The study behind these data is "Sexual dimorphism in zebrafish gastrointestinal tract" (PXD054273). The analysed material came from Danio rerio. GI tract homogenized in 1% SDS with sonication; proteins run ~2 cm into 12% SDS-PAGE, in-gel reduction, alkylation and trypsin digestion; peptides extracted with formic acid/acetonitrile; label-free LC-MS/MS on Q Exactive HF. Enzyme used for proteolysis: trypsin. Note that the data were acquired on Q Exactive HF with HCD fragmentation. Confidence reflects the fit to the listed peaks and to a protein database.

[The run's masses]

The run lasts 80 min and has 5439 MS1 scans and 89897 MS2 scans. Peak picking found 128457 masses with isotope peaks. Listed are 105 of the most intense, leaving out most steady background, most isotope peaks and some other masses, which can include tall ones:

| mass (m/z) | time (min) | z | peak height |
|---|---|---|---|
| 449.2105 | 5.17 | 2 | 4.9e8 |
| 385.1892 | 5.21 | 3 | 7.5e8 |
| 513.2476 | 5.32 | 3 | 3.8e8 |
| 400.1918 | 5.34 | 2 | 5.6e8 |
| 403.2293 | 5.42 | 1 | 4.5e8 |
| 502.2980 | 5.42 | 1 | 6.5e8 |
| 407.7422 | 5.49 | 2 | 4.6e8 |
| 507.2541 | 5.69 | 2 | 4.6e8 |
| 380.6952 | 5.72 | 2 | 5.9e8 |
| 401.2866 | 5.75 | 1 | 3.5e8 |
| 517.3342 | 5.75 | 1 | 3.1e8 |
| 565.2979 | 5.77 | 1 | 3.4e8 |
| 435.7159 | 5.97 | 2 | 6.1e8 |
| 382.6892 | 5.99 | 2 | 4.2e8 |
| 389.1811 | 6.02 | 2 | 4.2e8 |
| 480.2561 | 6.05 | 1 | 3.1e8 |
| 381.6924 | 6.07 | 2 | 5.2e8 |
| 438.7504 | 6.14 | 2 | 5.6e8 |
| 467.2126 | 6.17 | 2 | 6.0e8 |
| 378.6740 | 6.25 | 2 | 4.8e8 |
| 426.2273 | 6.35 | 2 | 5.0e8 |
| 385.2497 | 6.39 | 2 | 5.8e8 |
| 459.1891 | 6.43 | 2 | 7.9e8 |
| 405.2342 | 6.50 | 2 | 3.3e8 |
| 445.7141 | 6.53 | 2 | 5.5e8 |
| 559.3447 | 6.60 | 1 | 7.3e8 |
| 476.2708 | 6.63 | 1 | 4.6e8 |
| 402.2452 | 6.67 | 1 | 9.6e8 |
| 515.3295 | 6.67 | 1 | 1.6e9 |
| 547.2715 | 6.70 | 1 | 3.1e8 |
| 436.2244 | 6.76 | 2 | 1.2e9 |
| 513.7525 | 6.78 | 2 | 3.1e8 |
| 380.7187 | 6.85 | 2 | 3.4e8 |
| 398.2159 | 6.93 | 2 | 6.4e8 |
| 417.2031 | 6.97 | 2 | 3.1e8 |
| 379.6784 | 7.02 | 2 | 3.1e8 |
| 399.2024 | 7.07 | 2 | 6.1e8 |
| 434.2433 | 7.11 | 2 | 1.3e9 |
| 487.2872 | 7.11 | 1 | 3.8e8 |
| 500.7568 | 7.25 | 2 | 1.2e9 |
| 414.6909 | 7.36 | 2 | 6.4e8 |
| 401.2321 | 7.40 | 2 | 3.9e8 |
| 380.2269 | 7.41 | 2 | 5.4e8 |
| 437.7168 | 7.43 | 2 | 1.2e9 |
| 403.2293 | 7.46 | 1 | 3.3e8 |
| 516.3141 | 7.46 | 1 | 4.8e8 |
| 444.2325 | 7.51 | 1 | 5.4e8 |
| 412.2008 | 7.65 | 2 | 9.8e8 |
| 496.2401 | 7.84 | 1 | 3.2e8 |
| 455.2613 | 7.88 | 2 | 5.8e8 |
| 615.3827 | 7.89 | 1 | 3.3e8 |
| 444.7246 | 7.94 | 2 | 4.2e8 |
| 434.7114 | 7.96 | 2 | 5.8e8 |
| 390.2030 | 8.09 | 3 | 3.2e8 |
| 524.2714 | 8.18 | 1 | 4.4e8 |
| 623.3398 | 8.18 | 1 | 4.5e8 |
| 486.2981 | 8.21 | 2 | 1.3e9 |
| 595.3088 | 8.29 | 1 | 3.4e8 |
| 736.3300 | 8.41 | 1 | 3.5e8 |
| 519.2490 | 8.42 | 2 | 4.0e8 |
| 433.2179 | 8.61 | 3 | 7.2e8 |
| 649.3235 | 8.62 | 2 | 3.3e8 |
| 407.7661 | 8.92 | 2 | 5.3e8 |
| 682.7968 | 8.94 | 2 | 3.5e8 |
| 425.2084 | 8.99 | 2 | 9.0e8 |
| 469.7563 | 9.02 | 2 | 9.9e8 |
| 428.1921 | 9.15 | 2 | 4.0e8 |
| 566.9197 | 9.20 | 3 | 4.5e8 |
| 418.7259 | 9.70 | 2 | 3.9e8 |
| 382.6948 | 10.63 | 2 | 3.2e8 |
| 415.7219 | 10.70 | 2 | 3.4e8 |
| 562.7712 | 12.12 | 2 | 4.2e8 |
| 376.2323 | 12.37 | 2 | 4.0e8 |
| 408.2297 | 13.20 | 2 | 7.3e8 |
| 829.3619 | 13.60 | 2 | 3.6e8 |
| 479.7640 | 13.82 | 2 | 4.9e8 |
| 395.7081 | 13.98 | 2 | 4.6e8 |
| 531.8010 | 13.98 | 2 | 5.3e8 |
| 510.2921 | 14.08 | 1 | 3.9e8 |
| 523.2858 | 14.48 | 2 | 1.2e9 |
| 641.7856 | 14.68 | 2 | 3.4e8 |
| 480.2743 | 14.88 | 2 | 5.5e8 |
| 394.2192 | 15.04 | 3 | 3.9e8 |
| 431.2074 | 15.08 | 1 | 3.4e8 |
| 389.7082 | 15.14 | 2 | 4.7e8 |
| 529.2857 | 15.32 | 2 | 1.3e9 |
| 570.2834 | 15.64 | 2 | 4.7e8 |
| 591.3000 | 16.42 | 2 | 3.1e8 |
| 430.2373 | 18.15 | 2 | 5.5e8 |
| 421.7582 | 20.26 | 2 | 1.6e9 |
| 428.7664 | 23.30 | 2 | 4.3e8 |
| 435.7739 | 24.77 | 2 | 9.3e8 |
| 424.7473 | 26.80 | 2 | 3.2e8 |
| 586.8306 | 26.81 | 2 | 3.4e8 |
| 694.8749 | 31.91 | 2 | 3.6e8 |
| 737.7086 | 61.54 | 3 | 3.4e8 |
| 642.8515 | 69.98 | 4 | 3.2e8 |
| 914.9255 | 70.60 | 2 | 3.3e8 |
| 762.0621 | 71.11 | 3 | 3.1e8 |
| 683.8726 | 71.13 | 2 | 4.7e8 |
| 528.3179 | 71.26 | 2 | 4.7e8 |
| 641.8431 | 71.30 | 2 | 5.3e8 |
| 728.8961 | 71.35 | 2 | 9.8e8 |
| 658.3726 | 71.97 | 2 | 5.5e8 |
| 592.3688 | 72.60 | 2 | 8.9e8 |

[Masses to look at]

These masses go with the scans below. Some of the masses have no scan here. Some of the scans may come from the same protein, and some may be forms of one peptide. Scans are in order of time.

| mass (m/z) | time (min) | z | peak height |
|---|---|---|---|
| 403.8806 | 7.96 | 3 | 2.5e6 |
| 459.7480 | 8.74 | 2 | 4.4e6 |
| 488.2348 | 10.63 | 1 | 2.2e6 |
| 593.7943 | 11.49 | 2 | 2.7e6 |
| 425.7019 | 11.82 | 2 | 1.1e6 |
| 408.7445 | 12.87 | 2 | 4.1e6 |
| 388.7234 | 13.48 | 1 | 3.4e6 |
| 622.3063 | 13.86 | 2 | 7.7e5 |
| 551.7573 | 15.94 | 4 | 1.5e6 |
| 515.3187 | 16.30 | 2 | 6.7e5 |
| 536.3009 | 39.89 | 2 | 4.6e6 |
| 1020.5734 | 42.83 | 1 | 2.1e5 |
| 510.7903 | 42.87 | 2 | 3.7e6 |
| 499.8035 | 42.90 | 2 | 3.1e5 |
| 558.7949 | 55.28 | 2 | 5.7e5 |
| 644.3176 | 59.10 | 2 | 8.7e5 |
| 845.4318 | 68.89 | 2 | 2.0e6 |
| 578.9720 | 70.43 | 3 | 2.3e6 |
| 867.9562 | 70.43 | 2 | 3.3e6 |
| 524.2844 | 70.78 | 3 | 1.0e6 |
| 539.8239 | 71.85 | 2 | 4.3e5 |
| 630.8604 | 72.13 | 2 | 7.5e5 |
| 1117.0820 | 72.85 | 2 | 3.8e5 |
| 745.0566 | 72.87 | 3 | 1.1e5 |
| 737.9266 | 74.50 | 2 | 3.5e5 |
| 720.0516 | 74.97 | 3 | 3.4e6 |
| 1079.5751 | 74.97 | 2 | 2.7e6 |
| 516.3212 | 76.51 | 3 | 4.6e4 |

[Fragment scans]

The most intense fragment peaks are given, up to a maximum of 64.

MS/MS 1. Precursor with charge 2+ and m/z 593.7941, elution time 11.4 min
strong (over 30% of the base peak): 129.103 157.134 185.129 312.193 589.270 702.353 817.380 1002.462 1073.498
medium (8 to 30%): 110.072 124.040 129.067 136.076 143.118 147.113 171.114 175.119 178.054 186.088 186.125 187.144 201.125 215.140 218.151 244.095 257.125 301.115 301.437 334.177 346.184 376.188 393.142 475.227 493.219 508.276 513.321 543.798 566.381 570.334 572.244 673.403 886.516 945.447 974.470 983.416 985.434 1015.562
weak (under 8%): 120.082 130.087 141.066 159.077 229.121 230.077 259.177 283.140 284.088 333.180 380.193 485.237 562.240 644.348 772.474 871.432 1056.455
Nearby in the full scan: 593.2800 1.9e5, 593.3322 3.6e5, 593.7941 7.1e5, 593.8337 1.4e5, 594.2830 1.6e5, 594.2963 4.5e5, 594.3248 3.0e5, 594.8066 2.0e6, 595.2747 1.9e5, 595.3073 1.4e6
Call: IAGQDLNEGNR - very high
Source protein: Plastin-2 (lcp1, Q6P698)
Interpreted peaks: 1002.462 (y9+), 817.380 (y7+), 1073.498 (y10+), 157.134 (a2+), 185.129 (b2+), 589.270 (y5+), 702.353 (y6+), 175.119 (y1+), 346.184 (y3+), 475.227 (y4+), 186.088 (internal-GQ), 945.447 (y8+), 301.115 (internal-GQD), 244.095 (internal-QD), 257.125 (internal-AGQ), 985.434 (y9-NH3+), 129.067 (internal-AG), 493.219 (y9-NH3++), 572.244 (y5-NH3+), 485.237 (b5+)

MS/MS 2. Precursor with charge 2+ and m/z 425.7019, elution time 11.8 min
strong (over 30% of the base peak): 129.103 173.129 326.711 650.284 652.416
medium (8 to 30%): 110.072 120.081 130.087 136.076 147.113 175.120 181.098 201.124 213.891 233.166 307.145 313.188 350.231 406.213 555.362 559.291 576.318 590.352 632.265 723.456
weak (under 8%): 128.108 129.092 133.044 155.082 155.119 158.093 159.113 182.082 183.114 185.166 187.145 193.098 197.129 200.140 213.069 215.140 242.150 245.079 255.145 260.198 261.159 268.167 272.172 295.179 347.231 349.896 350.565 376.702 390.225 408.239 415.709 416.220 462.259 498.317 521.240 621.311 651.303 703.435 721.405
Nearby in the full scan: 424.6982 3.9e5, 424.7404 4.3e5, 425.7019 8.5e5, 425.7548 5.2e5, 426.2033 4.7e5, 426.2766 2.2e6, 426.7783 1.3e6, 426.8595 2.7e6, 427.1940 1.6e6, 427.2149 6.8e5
Call: SLEDVC[+57.0215]K - very high
Source protein: Nop14-like (nop14, Q6DRP8)
Interpreted peaks: 129.103 (y1-H2O+), 173.129 (a2+), 650.284 (y5+), 147.113 (y1+), 307.145 (y2+), 130.087 (y1-NH3+), 201.124 (b2+), 406.213 (y3+), 521.240 (y4+), 133.044 (imm. C(cam)), 183.114 (b2-H2O+)

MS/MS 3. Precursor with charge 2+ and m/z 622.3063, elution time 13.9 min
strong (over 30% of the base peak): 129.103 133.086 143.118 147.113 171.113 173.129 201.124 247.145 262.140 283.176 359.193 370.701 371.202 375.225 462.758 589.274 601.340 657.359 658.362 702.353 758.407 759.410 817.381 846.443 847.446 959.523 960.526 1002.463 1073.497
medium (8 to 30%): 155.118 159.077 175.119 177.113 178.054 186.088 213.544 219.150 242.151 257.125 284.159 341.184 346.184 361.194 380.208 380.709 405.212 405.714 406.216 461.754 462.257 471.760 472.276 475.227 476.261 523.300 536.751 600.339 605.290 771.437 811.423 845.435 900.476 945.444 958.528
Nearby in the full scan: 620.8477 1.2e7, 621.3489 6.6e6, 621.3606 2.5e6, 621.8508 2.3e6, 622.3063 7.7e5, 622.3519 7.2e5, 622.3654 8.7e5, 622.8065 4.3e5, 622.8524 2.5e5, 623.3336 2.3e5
Compared with scan 1, the neutral mass is about 57.02 Da heavier. Shared peaks include that scan's y3+, y4+, y5+, y6+, y7+, y8+, y9+ and y10+. Shifted by that mass: that scan's b2+ to 242.151 (b3+ here).
Call: GIAGQDLNEGNR - very high
Source protein: Plastin-2 (lcp1, Q6P698)
Interpreted peaks: 143.118 (a2+), 817.381 (y7+), 171.113 (b2+), 1002.463 (y9+), 1073.497 (y10+), 589.274 (y5+), 702.353 (y6+), 346.184 (y3+), 175.119 (y1+), 242.151 (b3+), 475.227 (y4+), 945.444 (y8+), 257.125 (internal-AGQ)

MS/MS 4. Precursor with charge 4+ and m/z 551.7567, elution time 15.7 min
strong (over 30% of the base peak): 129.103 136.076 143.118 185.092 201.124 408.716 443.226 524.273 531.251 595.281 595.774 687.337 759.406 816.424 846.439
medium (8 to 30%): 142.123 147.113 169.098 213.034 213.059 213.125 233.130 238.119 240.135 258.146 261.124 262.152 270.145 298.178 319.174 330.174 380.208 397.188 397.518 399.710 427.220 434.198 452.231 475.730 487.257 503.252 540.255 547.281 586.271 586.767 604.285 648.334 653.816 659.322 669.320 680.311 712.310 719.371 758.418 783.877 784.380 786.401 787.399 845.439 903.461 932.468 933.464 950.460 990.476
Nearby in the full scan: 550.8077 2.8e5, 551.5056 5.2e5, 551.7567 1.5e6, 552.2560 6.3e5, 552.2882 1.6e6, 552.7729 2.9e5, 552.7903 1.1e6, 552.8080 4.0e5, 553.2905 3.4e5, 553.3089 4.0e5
Call: unknown

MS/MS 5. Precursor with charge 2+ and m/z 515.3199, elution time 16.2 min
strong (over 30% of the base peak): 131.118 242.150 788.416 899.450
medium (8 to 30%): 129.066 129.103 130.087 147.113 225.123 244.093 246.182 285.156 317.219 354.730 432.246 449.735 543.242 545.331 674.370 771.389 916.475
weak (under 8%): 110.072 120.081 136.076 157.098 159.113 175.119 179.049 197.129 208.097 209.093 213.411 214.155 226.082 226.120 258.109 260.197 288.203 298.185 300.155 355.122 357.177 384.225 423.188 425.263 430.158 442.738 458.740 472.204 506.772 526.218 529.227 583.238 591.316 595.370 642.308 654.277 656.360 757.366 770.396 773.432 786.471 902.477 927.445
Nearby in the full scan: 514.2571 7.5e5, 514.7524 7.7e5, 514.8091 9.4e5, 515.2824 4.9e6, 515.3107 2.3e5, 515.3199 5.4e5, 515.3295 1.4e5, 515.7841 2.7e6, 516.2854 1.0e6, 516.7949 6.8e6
Call: EVAEVKKVK - very low
Source protein: Uncharacterized protein si:ch211-266g18.10 isoform X1 (si:ch211-266g18.10, A0A8M9P0E4), if the peptide is right
Interpreted peaks: 147.113 (y1+), 129.103 (y1-H2O+), 130.087 (y1-NH3+), 246.182 (y2+), 384.225 (b7-NH3++), 300.155 (b3+), 656.360 (b6+)

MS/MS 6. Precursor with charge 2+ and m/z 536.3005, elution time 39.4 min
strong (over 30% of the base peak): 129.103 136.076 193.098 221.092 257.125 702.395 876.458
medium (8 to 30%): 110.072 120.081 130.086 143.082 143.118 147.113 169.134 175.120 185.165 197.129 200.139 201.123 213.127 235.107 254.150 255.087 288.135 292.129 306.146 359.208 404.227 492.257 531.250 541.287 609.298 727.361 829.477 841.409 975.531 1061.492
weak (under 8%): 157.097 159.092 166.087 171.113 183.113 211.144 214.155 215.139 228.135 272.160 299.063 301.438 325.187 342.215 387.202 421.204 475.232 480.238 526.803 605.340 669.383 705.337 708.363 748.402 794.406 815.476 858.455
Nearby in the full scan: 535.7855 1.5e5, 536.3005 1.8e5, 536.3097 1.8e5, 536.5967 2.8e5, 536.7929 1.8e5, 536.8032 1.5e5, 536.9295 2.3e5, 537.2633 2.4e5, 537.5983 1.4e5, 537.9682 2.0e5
Call: AANLPLPGYR - very high
Source protein: Plastin-2 (lcp1, Q6P698)
Interpreted peaks: 702.395 (y6+), 257.125 (b3+), 136.076 (imm. Y), 492.257 (y4+), 175.120 (y1+), 143.082 (b2+), 815.476 (y7+), 325.187 (internal-NLP), 605.340 (y5+), 475.232 (y4-NH3+)
Likely co-fragmented peptide: GYAVGVGYNWHTQR, charge 3, m/z 536.59; its peaks: 221.092 (b2+), 292.129 (b3+), 404.227 (y3+), 541.287 (y4+), 727.361 (y5+), 841.409 (y6+), 1061.492 (y8+)

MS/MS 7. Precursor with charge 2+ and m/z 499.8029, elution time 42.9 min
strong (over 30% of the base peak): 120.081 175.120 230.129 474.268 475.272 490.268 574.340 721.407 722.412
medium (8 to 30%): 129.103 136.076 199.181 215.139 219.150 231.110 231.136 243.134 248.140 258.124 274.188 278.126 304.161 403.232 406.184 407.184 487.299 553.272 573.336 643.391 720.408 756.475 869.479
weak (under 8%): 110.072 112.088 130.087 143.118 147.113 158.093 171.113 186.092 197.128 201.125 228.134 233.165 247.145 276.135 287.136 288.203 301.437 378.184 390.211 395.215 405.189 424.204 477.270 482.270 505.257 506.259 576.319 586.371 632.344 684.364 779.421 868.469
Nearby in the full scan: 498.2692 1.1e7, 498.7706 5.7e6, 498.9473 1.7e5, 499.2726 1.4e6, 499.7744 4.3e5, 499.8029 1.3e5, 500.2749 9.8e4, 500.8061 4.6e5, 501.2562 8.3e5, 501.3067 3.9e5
Call: ELIGVVNVR - high
Source protein: Protein RFT1 homolog (rft1, E7EXE6)
Interpreted peaks: 175.120 (y1+), 643.391 (y6+), 215.139 (a2+), 274.188 (y2+), 756.475 (y7+), 487.299 (y4+), 243.134 (b2+), 158.093 (y1-NH3+), 586.371 (y5+), 112.088 (imm. R-NH3)

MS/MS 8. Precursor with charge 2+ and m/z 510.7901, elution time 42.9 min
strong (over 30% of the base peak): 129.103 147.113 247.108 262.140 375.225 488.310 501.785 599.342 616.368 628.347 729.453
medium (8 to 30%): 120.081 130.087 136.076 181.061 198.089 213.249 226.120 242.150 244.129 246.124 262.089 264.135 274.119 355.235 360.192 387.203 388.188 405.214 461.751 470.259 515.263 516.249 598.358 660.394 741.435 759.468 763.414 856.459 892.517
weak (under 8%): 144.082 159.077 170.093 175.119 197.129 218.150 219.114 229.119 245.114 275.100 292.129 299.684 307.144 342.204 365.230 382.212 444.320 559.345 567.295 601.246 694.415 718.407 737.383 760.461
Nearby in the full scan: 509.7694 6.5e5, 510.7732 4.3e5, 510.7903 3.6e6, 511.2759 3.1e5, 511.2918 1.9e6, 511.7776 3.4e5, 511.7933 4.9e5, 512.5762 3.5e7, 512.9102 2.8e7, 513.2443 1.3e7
Call: QYIQLLDK - very high
Source protein: Methionine--tRNA ligase, cytoplasmic (mars1, A0AB32TPL0)
Interpreted peaks: 501.785 (prec-H2O++), 262.140 (y2+), 729.453 (y6+), 147.113 (y1+), 488.310 (y4+), 599.342 (y5-NH3+), 616.368 (y5+), 375.225 (y3+), 628.347 (b5-H2O+), 129.103 (y1-H2O+), 242.150 (internal-IQ), 264.135 (a2+), 130.087 (y1-NH3+), 515.263 (b4-H2O+), 274.119 (b2-H2O+), 856.459 (b7-H2O+), 136.076 (imm. Y), 516.249 (b4-NH3+), 388.188 (b3-NH3+), 598.358 (y5-H2O+), 355.235 (internal-IQL), 405.214 (b3+), 470.259 (internal-QLLD), 387.203 (b3-H2O+), 892.517 (y7+), 741.435 (b6-H2O+), 244.129 (y2-H2O+), 292.129 (b2+), 229.119 (internal-LD), 299.684 (y5-H2O++), 275.100 (b2-NH3+), 365.230 (y6++), 245.114 (y2-NH3+), 342.204 (internal-LLD)

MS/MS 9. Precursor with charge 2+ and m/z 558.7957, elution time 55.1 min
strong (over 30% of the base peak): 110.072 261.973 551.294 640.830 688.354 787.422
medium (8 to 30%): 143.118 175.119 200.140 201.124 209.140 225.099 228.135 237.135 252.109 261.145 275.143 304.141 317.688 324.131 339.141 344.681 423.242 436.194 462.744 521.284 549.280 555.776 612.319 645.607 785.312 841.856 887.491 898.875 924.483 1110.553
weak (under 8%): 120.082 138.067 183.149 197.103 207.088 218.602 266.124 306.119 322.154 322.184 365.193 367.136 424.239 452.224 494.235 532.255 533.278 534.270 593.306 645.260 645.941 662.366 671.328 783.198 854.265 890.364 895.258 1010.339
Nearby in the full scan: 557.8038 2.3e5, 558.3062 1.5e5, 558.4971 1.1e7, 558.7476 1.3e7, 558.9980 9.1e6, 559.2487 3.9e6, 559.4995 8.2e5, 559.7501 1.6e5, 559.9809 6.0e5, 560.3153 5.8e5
Call: no confident match

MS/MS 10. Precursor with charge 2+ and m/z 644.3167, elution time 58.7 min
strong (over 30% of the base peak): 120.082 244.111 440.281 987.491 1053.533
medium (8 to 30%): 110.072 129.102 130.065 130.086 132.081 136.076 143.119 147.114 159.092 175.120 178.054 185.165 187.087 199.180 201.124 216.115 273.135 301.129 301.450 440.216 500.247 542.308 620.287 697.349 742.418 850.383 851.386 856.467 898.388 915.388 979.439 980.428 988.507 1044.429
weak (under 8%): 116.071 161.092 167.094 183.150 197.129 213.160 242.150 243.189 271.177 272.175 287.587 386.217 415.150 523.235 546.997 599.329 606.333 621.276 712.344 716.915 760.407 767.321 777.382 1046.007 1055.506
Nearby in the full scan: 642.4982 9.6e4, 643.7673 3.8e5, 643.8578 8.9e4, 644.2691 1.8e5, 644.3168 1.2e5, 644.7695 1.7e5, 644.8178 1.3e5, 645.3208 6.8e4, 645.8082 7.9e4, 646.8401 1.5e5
Call: NWMNSLGVNPR - very high
Source protein: Plastin-2 (lcp1, Q6P698)
Interpreted peaks: 987.491 (y9+), 856.467 (y8+), 175.120 (y1+), 273.135 (a2+), 159.092 (imm. W), 301.129 (b2+), 542.308 (y5+), 742.418 (y7+), 272.175 (y2+), 415.150 (b3-NH3+), 386.217 (y3+)

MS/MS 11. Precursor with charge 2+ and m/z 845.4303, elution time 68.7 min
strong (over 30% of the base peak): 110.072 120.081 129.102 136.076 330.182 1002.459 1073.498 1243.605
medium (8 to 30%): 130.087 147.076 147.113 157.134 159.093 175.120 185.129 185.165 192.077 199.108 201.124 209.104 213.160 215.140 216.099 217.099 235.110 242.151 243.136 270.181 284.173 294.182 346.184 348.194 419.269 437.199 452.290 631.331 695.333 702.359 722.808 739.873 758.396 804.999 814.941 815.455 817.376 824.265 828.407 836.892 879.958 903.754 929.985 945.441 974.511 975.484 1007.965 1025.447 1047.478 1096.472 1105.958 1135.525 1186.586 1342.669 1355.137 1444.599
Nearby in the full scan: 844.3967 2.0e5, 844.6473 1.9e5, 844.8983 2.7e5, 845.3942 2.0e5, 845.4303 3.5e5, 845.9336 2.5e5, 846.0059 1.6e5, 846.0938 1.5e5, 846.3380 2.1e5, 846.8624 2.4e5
Compared with scan 3, this peptide measures about 446.25 Da heavier. Recurring here: scan 3's y1+, y3+, y6+, y7+, y8+, y9+ and y10+.
Call: FSLVGIAGQDLNEGNR - very high
Source protein: Plastin-2 (lcp1, Q6P698)
Interpreted peaks: 1073.498 (y10+), 1243.605 (y12+), 1002.459 (y9+), 330.182 (b3-H2O+), 120.081 (imm. F), 817.376 (y7+), 702.359 (y6+), 945.441 (y8+), 235.110 (b2+), 1186.586 (y11+), 348.194 (b3+), 185.129 (internal-IA), 1342.669 (y13+), 157.134 (internal-IA-CO), 201.124 (internal-SL), 217.099 (b2-H2O+), 346.184 (y3+), 175.120 (y1+), 270.181 (internal-LVG), 213.160 (internal-LV), 185.165 (internal-LV-CO), 242.151 (internal-GIA)

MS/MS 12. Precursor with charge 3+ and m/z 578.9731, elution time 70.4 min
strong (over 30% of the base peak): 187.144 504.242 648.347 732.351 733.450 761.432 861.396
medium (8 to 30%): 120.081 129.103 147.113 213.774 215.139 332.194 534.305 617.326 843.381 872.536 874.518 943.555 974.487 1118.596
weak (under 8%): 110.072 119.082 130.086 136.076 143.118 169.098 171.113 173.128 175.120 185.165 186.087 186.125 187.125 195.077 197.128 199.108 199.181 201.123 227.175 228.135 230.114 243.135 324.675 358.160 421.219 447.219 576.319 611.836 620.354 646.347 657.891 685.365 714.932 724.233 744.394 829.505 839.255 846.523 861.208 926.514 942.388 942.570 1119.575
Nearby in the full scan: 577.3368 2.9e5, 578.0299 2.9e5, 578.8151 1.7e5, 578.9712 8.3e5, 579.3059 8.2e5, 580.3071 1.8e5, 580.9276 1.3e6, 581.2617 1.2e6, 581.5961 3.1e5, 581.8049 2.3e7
Call: RYTLNILEDLGDGQK - very high
Source protein: Plastin-2 (lcp1, Q6P698)
Interpreted peaks: 648.347 (b5+), 761.432 (b6+), 861.396 (y8+), 187.144 (internal-TL-CO), 504.242 (y5+), 732.351 (y7+), 617.326 (y6+), 332.194 (y3+), 974.487 (y9+), 129.103 (y1-H2O+), 215.139 (internal-TL), 1118.596 (b9+), 147.113 (y1+), 874.518 (b7+), 843.381 (y8-H2O+), 534.305 (b4+), 421.219 (b3+), 846.523 (a7+), 130.086 (y1-NH3+), 199.181 (internal-IL-CO), 243.135 (internal-LE), 136.076 (imm. Y), 358.160 (internal-LED), 447.219 (y4+), 324.675 (b5++), 227.175 (internal-IL), 228.135 (internal-LN), 143.118 (internal-LG-CO), 197.128 (internal-TL-H2O), 171.113 (internal-LG), 620.354 (a5+), 186.087 (internal-GQ)

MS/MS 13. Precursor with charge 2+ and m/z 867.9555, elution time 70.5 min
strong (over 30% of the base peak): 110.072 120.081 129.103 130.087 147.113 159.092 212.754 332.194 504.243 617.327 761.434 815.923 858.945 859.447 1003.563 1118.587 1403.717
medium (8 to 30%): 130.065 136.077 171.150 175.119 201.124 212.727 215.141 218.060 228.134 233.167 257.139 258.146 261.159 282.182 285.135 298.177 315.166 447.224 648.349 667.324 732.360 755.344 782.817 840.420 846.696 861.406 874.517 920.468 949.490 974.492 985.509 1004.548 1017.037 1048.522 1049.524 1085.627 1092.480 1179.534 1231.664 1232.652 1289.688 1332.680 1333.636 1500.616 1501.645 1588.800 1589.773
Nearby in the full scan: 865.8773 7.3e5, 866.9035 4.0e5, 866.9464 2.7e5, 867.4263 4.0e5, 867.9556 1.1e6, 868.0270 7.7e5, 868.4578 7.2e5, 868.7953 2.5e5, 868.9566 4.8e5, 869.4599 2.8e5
The same neutral mass as scan 12, at another charge and at about the same time. Recurring here: scan 12's y1+, y3+, y4+, y5+, y6+, y7+, y8+ and y9+.
Call: RYTLNILEDLGDGQK - very high
Source protein: Plastin-2 (lcp1, Q6P698)
Interpreted peaks: 1118.587 (b9+), 332.194 (y3+), 129.103 (y1-H2O+), 859.447 (prec-NH3++), 1403.717 (b12+), 147.113 (y1+), 617.327 (y6+), 130.087 (y1-NH3+), 504.243 (y5+), 858.945 (prec-H2O++), 761.434 (b6+), 1003.563 (b8+), 136.077 (imm. Y), 874.517 (b7+), 1231.664 (b10+), 1588.800 (b14+), 648.349 (b5+), 258.146 (y2-NH3+), 215.141 (internal-TL), 732.360 (y7+), 974.492 (y9+), 228.134 (internal-LN), 861.406 (y8+), 447.224 (y4+), 315.166 (y3-NH3+)

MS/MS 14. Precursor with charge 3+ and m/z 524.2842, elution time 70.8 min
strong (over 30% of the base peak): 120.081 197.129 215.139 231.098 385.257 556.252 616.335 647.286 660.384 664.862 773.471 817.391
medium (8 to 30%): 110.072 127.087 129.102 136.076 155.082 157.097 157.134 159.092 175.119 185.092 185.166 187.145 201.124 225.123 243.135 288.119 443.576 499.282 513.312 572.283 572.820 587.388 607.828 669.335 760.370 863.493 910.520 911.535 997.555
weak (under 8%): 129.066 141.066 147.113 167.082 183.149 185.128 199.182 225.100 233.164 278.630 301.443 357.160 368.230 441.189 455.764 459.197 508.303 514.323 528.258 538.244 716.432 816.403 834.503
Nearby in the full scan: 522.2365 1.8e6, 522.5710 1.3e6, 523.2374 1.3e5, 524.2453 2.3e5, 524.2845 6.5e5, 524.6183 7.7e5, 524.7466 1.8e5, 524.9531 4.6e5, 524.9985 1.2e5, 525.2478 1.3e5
Call: ELPSFSHIFQPIR - very high
Source protein: Nop14-like (nop14, Q6DRP8)
Interpreted peaks: 215.139 (a2+), 660.384 (y5+), 664.862 (y11++), 120.081 (imm. F), 616.335 (y10++), 385.257 (y3+), 773.471 (y6+), 556.252 (internal-PSFSH), 443.576 (y11+++), 175.119 (y1+), 513.312 (y4+), 110.072 (imm. H), 185.092 (internal-PS), 669.335 (internal-PSFSHI), 499.282 (y8++), 157.097 (internal-PS-CO), 243.135 (b2+), 572.820 (y9++), 997.555 (y8+), 225.123 (b2-H2O+), 607.828 (y10-NH3++), 910.520 (y7+), 455.764 (y7++), 225.100 (internal-SH), 368.230 (y3-NH3+), 167.082 (internal-PS-H2O), 459.197 (internal-SFSH)

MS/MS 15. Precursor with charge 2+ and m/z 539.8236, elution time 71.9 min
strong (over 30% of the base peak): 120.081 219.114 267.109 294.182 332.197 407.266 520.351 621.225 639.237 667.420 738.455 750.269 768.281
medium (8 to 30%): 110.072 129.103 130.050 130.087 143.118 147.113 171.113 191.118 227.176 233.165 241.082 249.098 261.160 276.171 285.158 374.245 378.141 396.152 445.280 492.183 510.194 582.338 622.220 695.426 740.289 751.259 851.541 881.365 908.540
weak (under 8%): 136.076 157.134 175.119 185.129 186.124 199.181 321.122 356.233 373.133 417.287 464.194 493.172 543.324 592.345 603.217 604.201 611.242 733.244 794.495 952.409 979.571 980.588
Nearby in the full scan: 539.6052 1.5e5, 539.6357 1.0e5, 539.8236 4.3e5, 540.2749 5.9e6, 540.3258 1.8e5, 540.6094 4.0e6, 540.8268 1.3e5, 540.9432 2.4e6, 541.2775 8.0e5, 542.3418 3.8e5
Call: VANVILFFR - high
Source protein: Thioredoxin-related transmembrane protein 2-B (tmx2b, Q6IQC7)
Interpreted peaks: 120.081 (imm. F), 695.426 (y5+), 143.118 (a2+), 285.158 (b3+), 582.338 (y4+), 908.540 (y7+), 171.113 (b2+), 175.119 (y1+), 979.571 (y8+), 794.495 (y6+)
Likely co-fragmented peptide: EHENEEIAFLLFK, charge 3, m/z 540.28; its peaks: 147.113 (y1+), 267.109 (b2+), 294.182 (y2+), 396.152 (b3+), 407.266 (y3+), 510.194 (b4+), 520.351 (y4+), 639.237 (b5+), 667.420 (y5+), 738.455 (y6+), 768.281 (b6+), 851.541 (y7+), 881.365 (b7+), 952.409 (b8+), 980.588 (y8+)

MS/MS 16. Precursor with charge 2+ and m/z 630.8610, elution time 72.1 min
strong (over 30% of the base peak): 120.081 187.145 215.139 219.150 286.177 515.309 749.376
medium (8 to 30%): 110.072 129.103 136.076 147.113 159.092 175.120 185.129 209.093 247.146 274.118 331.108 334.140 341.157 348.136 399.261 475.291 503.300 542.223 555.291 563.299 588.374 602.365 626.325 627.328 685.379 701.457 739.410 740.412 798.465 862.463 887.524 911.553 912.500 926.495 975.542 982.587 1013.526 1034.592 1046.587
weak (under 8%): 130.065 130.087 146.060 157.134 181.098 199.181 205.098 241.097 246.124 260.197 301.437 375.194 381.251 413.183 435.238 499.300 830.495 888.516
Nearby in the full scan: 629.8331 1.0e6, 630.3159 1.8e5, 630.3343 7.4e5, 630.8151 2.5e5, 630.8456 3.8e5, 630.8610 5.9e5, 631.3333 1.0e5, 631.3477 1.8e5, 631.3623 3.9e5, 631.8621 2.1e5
Call: TLALLWQLM[+15.9949]R - very high
Source protein: Plastin-2 (lcp1, Q6P698)
Interpreted peaks: 187.145 (a2+), 749.376 (y5+), 215.139 (b2+), 286.177 (b3+), 685.379 (y5-CH4SO+), 1046.587 (y8+), 982.587 (y8-CH4SO+), 862.463 (y6+), 798.465 (y6-CH4SO+), 159.092 (imm. W), 175.120 (y1+), 975.542 (y7+), 563.299 (y4+), 399.261 (b4+), 911.553 (y7-CH4SO+), 381.251 (b4-H2O+), 435.238 (y3+), 499.300 (y4-CH4SO+), 375.194 (y5++)

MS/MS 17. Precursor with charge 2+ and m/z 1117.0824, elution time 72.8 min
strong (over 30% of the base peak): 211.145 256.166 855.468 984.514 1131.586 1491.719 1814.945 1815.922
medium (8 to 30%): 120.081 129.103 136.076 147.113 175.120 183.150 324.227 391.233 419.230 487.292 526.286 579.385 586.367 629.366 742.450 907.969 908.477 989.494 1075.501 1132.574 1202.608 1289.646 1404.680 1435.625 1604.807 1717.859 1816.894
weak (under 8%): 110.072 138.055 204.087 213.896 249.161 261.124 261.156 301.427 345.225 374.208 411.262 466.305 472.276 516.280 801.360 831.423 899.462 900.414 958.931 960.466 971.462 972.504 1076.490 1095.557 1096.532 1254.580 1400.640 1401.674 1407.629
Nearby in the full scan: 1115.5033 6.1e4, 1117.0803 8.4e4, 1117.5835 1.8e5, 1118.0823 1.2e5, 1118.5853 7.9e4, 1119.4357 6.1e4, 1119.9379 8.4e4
Call: AALYPLLSDSAFEPGDLQAVR - very high
Source protein: Methionine--tRNA ligase, cytoplasmic (mars1, A0AB32TPL0)
Interpreted peaks: 855.468 (y8+), 1491.719 (y14+), 256.166 (b3+), 1814.945 (y17+), 211.145 (internal-PL), 1131.586 (y10+), 984.514 (y9+), 586.367 (y5+), 1289.646 (y12+), 136.076 (imm. Y), 1604.807 (y15+), 324.227 (internal-PLL), 1404.680 (y13+), 183.150 (internal-PL-CO), 908.477 (y17++ iso1), 175.120 (y1+), 907.969 (y17++), 1202.608 (y11+), 526.286 (internal-PLLSD), 629.366 (b6+), 391.233 (a4+), 419.230 (b4+), 120.081 (imm. F), 742.450 (b7+), 1717.859 (y16+), 487.292 (internal-LYPL), 989.494 (y18++), 374.208 (internal-LYP), 899.462 (y17-NH3++), 411.262 (internal-PLLS), 516.280 (b5+), 261.124 (internal-YP), 345.225 (y3+)

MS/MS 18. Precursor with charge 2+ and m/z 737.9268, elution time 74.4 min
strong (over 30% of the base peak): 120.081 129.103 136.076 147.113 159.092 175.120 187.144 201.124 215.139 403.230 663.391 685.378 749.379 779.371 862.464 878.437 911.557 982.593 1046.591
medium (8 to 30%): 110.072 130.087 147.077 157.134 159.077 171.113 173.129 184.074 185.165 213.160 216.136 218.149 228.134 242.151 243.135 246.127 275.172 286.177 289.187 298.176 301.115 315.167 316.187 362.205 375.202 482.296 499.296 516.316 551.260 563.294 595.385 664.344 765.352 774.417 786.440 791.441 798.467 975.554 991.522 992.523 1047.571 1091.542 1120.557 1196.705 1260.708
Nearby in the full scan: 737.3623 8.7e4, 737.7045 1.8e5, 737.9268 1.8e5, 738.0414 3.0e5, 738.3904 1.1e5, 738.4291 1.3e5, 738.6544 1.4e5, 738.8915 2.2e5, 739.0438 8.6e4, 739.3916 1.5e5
Against scan 16, the neutral mass is about 214.13 Da heavier. Recurring here: that scan's b2+, y1+, y4+, y5+, y6+, y7+ and y8+.
Call: TLTLALLWQLM[+15.9949]R - very high
Source protein: Plastin-2 (lcp1, Q6P698)
Interpreted peaks: 187.144 (a2+), 749.379 (y5+), 215.139 (b2+), 685.378 (y5-CH4SO+), 862.464 (y6+), 982.593 (y8-CH4SO+), 1046.591 (y8+), 159.092 (imm. W), 175.120 (y1+), 975.554 (y7+), 798.467 (y6-CH4SO+), 298.176 (b3-H2O+), 482.296 (b5-H2O+), 1260.708 (y10+), 563.294 (y4+), 316.187 (b3+), 595.385 (b6-H2O+), 286.177 (internal-TLA)
Likely co-fragmented peptide: LGEHNIDVLEGNEQFINAAK, charge 3, m/z 737.70; its peaks: 147.113 (y1+), 171.113 (b2+), 218.149 (y2+), 289.187 (y3+), 403.230 (y4+), 516.316 (y5+), 551.260 (b5+), 664.344 (b6+), 779.371 (b7+), 791.441 (y7+), 878.437 (b8+), 991.522 (b9+)

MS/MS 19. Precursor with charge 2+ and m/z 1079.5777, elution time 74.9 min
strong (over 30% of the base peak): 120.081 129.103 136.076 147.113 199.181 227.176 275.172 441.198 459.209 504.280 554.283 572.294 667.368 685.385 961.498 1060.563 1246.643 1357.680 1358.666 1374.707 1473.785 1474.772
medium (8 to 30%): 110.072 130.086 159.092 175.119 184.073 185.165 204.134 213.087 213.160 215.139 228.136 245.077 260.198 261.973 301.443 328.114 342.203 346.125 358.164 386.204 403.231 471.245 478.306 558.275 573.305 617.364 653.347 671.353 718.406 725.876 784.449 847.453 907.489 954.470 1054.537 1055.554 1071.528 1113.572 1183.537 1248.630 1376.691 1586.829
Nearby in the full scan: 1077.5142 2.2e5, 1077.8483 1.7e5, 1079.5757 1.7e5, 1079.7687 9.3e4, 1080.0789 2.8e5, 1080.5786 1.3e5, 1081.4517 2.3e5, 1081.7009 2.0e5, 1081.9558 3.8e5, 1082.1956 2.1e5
Call: IIDETIVQWVNETLTQAGK - very high
Source protein: Plastin-2 (lcp1, Q6P698)
Interpreted peaks: 1246.643 (y11+), 199.181 (a2+), 554.283 (b5-H2O+), 1473.785 (y13+), 572.294 (b5+), 1374.707 (y12+), 1060.563 (y10+), 961.498 (y9+), 227.176 (b2+), 504.280 (y5+), 667.368 (b6-H2O+), 1357.680 (y12-NH3+), 459.209 (internal-IDET), 275.172 (y3+), 147.113 (y1+), 685.385 (b6+), 129.103 (y1-H2O+), 342.203 (b3+), 215.139 (internal-TI), 204.134 (y2+), 718.406 (y7+), 346.125 (internal-DET), 403.231 (y4+), 328.114 (internal-DET-H2O), 159.092 (imm. W), 471.245 (b4+), 245.077 (internal-DE), 228.136 (internal-VQ), 784.449 (b7+), 213.160 (internal-IV), 847.453 (y8+), 130.086 (y1-NH3+), 617.364 (y6+), 185.165 (internal-IV-CO), 386.204 (y4-NH3+), 358.164 (internal-IDE)

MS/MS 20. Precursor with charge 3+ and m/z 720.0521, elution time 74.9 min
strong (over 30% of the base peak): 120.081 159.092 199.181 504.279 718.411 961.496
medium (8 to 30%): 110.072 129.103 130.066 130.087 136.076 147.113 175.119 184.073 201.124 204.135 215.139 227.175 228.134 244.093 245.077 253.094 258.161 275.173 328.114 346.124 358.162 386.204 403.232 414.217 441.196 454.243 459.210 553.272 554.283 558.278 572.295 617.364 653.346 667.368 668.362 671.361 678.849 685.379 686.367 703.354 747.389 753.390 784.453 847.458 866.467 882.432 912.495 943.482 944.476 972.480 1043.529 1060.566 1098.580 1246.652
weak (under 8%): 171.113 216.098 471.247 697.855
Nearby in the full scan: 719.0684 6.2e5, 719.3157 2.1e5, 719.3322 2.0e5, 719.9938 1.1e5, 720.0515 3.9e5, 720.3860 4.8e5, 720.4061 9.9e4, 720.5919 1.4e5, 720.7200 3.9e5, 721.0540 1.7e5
The same neutral mass as scan 19, in a different charge state and at about the same time. The peaks in common include scan 19's y4+, y5+, y6+, y7+, y8+, y9+, y10+ and y11+.
Call: IIDETIVQWVNETLTQAGK - very high
Source protein: Plastin-2 (lcp1, Q6P698)
Interpreted peaks: 159.092 (imm. W), 961.496 (y9+), 199.181 (a2+), 718.411 (y7+), 504.279 (y5+), 1060.566 (y10+), 554.283 (b5-H2O+), 227.175 (b2+), 685.379 (b6+), 617.364 (y6+), 667.368 (b6-H2O+), 847.458 (y8+), 572.295 (b5+), 204.135 (y2+), 944.476 (y9-NH3+), 1246.652 (y11+), 129.103 (y1-H2O+), 459.210 (internal-IDET), 275.173 (y3+), 228.134 (internal-VQ), 147.113 (y1+), 328.114 (internal-DET-H2O), 346.124 (internal-DET), 784.453 (b7+), 215.139 (internal-TI), 403.232 (y4+), 1098.580 (b9+), 244.093 (internal-NE), 678.849 (y12-H2O++), 414.217 (internal-VQW), 358.162 (internal-IDE), 245.077 (internal-DE), 386.204 (y4-NH3+), 943.482 (y9-H2O+), 130.087 (y1-NH3+), 471.247 (b4+), 216.098 (internal-NE-CO)

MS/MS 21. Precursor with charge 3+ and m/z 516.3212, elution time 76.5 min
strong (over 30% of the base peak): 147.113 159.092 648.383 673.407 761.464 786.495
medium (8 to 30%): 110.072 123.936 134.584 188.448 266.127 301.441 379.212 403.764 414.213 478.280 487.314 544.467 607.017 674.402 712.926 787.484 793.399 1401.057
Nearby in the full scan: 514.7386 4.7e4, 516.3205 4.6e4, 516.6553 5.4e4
Call: QHLVLGLLWQVIK - very high
Source protein: Plastin-2 (lcp1, Q6P698)
Interpreted peaks: 673.407 (y5+), 648.383 (b6+), 159.092 (imm. W), 761.464 (b7+), 147.113 (y1+), 786.495 (y6+), 414.213 (internal-WQV), 379.212 (b3+), 478.280 (b4+), 487.314 (y4+), 266.127 (b2+), 110.072 (imm. H)

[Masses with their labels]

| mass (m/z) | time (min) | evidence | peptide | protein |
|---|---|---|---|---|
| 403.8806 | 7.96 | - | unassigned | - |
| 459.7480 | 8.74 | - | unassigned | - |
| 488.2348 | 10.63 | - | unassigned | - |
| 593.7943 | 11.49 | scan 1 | IAGQDLNEGNR | lcp1 |
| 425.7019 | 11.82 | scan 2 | SLEDVC[+57.0215]K | nop14 |
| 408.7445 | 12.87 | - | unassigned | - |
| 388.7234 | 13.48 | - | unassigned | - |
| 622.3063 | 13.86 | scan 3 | GIAGQDLNEGNR | lcp1 |
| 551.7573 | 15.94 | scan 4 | unassigned | - |
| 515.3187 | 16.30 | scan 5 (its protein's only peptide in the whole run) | EVAEVKKVK (only a guess) | si:ch211-266g18.10, if the peptide is right (rests on one peptide) |
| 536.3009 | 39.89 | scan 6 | AANLPLPGYR | lcp1 |
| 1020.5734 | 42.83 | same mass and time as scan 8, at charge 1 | QYIQLLDK | mars1 |
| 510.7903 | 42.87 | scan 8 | QYIQLLDK | mars1 |
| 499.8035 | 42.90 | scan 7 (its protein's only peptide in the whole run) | ELIGVVNVR | rft1 (rests on one peptide) |
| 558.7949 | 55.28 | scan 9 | unassigned | - |
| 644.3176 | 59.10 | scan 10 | NWMNSLGVNPR | lcp1 |
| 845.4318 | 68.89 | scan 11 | FSLVGIAGQDLNEGNR | lcp1 |
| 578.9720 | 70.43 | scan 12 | RYTLNILEDLGDGQK | lcp1 |
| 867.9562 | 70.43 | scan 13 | RYTLNILEDLGDGQK | lcp1 |
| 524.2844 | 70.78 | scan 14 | ELPSFSHIFQPIR | nop14 |
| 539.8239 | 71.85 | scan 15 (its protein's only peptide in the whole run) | VANVILFFR | tmx2b (rests on one peptide) |
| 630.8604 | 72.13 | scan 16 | TLALLWQLM[+15.9949]R | lcp1 |
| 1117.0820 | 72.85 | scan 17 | AALYPLLSDSAFEPGDLQAVR | mars1 |
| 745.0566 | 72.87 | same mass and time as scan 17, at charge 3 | AALYPLLSDSAFEPGDLQAVR | mars1 |
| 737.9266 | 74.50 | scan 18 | TLTLALLWQLM[+15.9949]R | lcp1 |
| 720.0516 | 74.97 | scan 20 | IIDETIVQWVNETLTQAGK | lcp1 |
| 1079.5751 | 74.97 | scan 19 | IIDETIVQWVNETLTQAGK | lcp1 |
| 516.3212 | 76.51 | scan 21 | QHLVLGLLWQVIK | lcp1 |

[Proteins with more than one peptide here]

- Scans 1, 3, 6, 10, 11, 12, 13, 16, 18, 19, 20 and 21: 10 peptides of Plastin-2 (lcp1, Q6P698). These scans cover residues 40-49, 219-231, 400-410 and 471-532 of its 624 residues.
- Scans 2 and 14: 2 peptides of Nop14-like (nop14, Q6DRP8). These scans cover residues 591-597 and 707-719 of its 859 residues.
- Scans 8 and 17: 2 peptides of Methionine--tRNA ligase, cytoplasmic (mars1, A0AB32TPL0). These scans cover residues 176-196 and 718-725 of its 942 residues.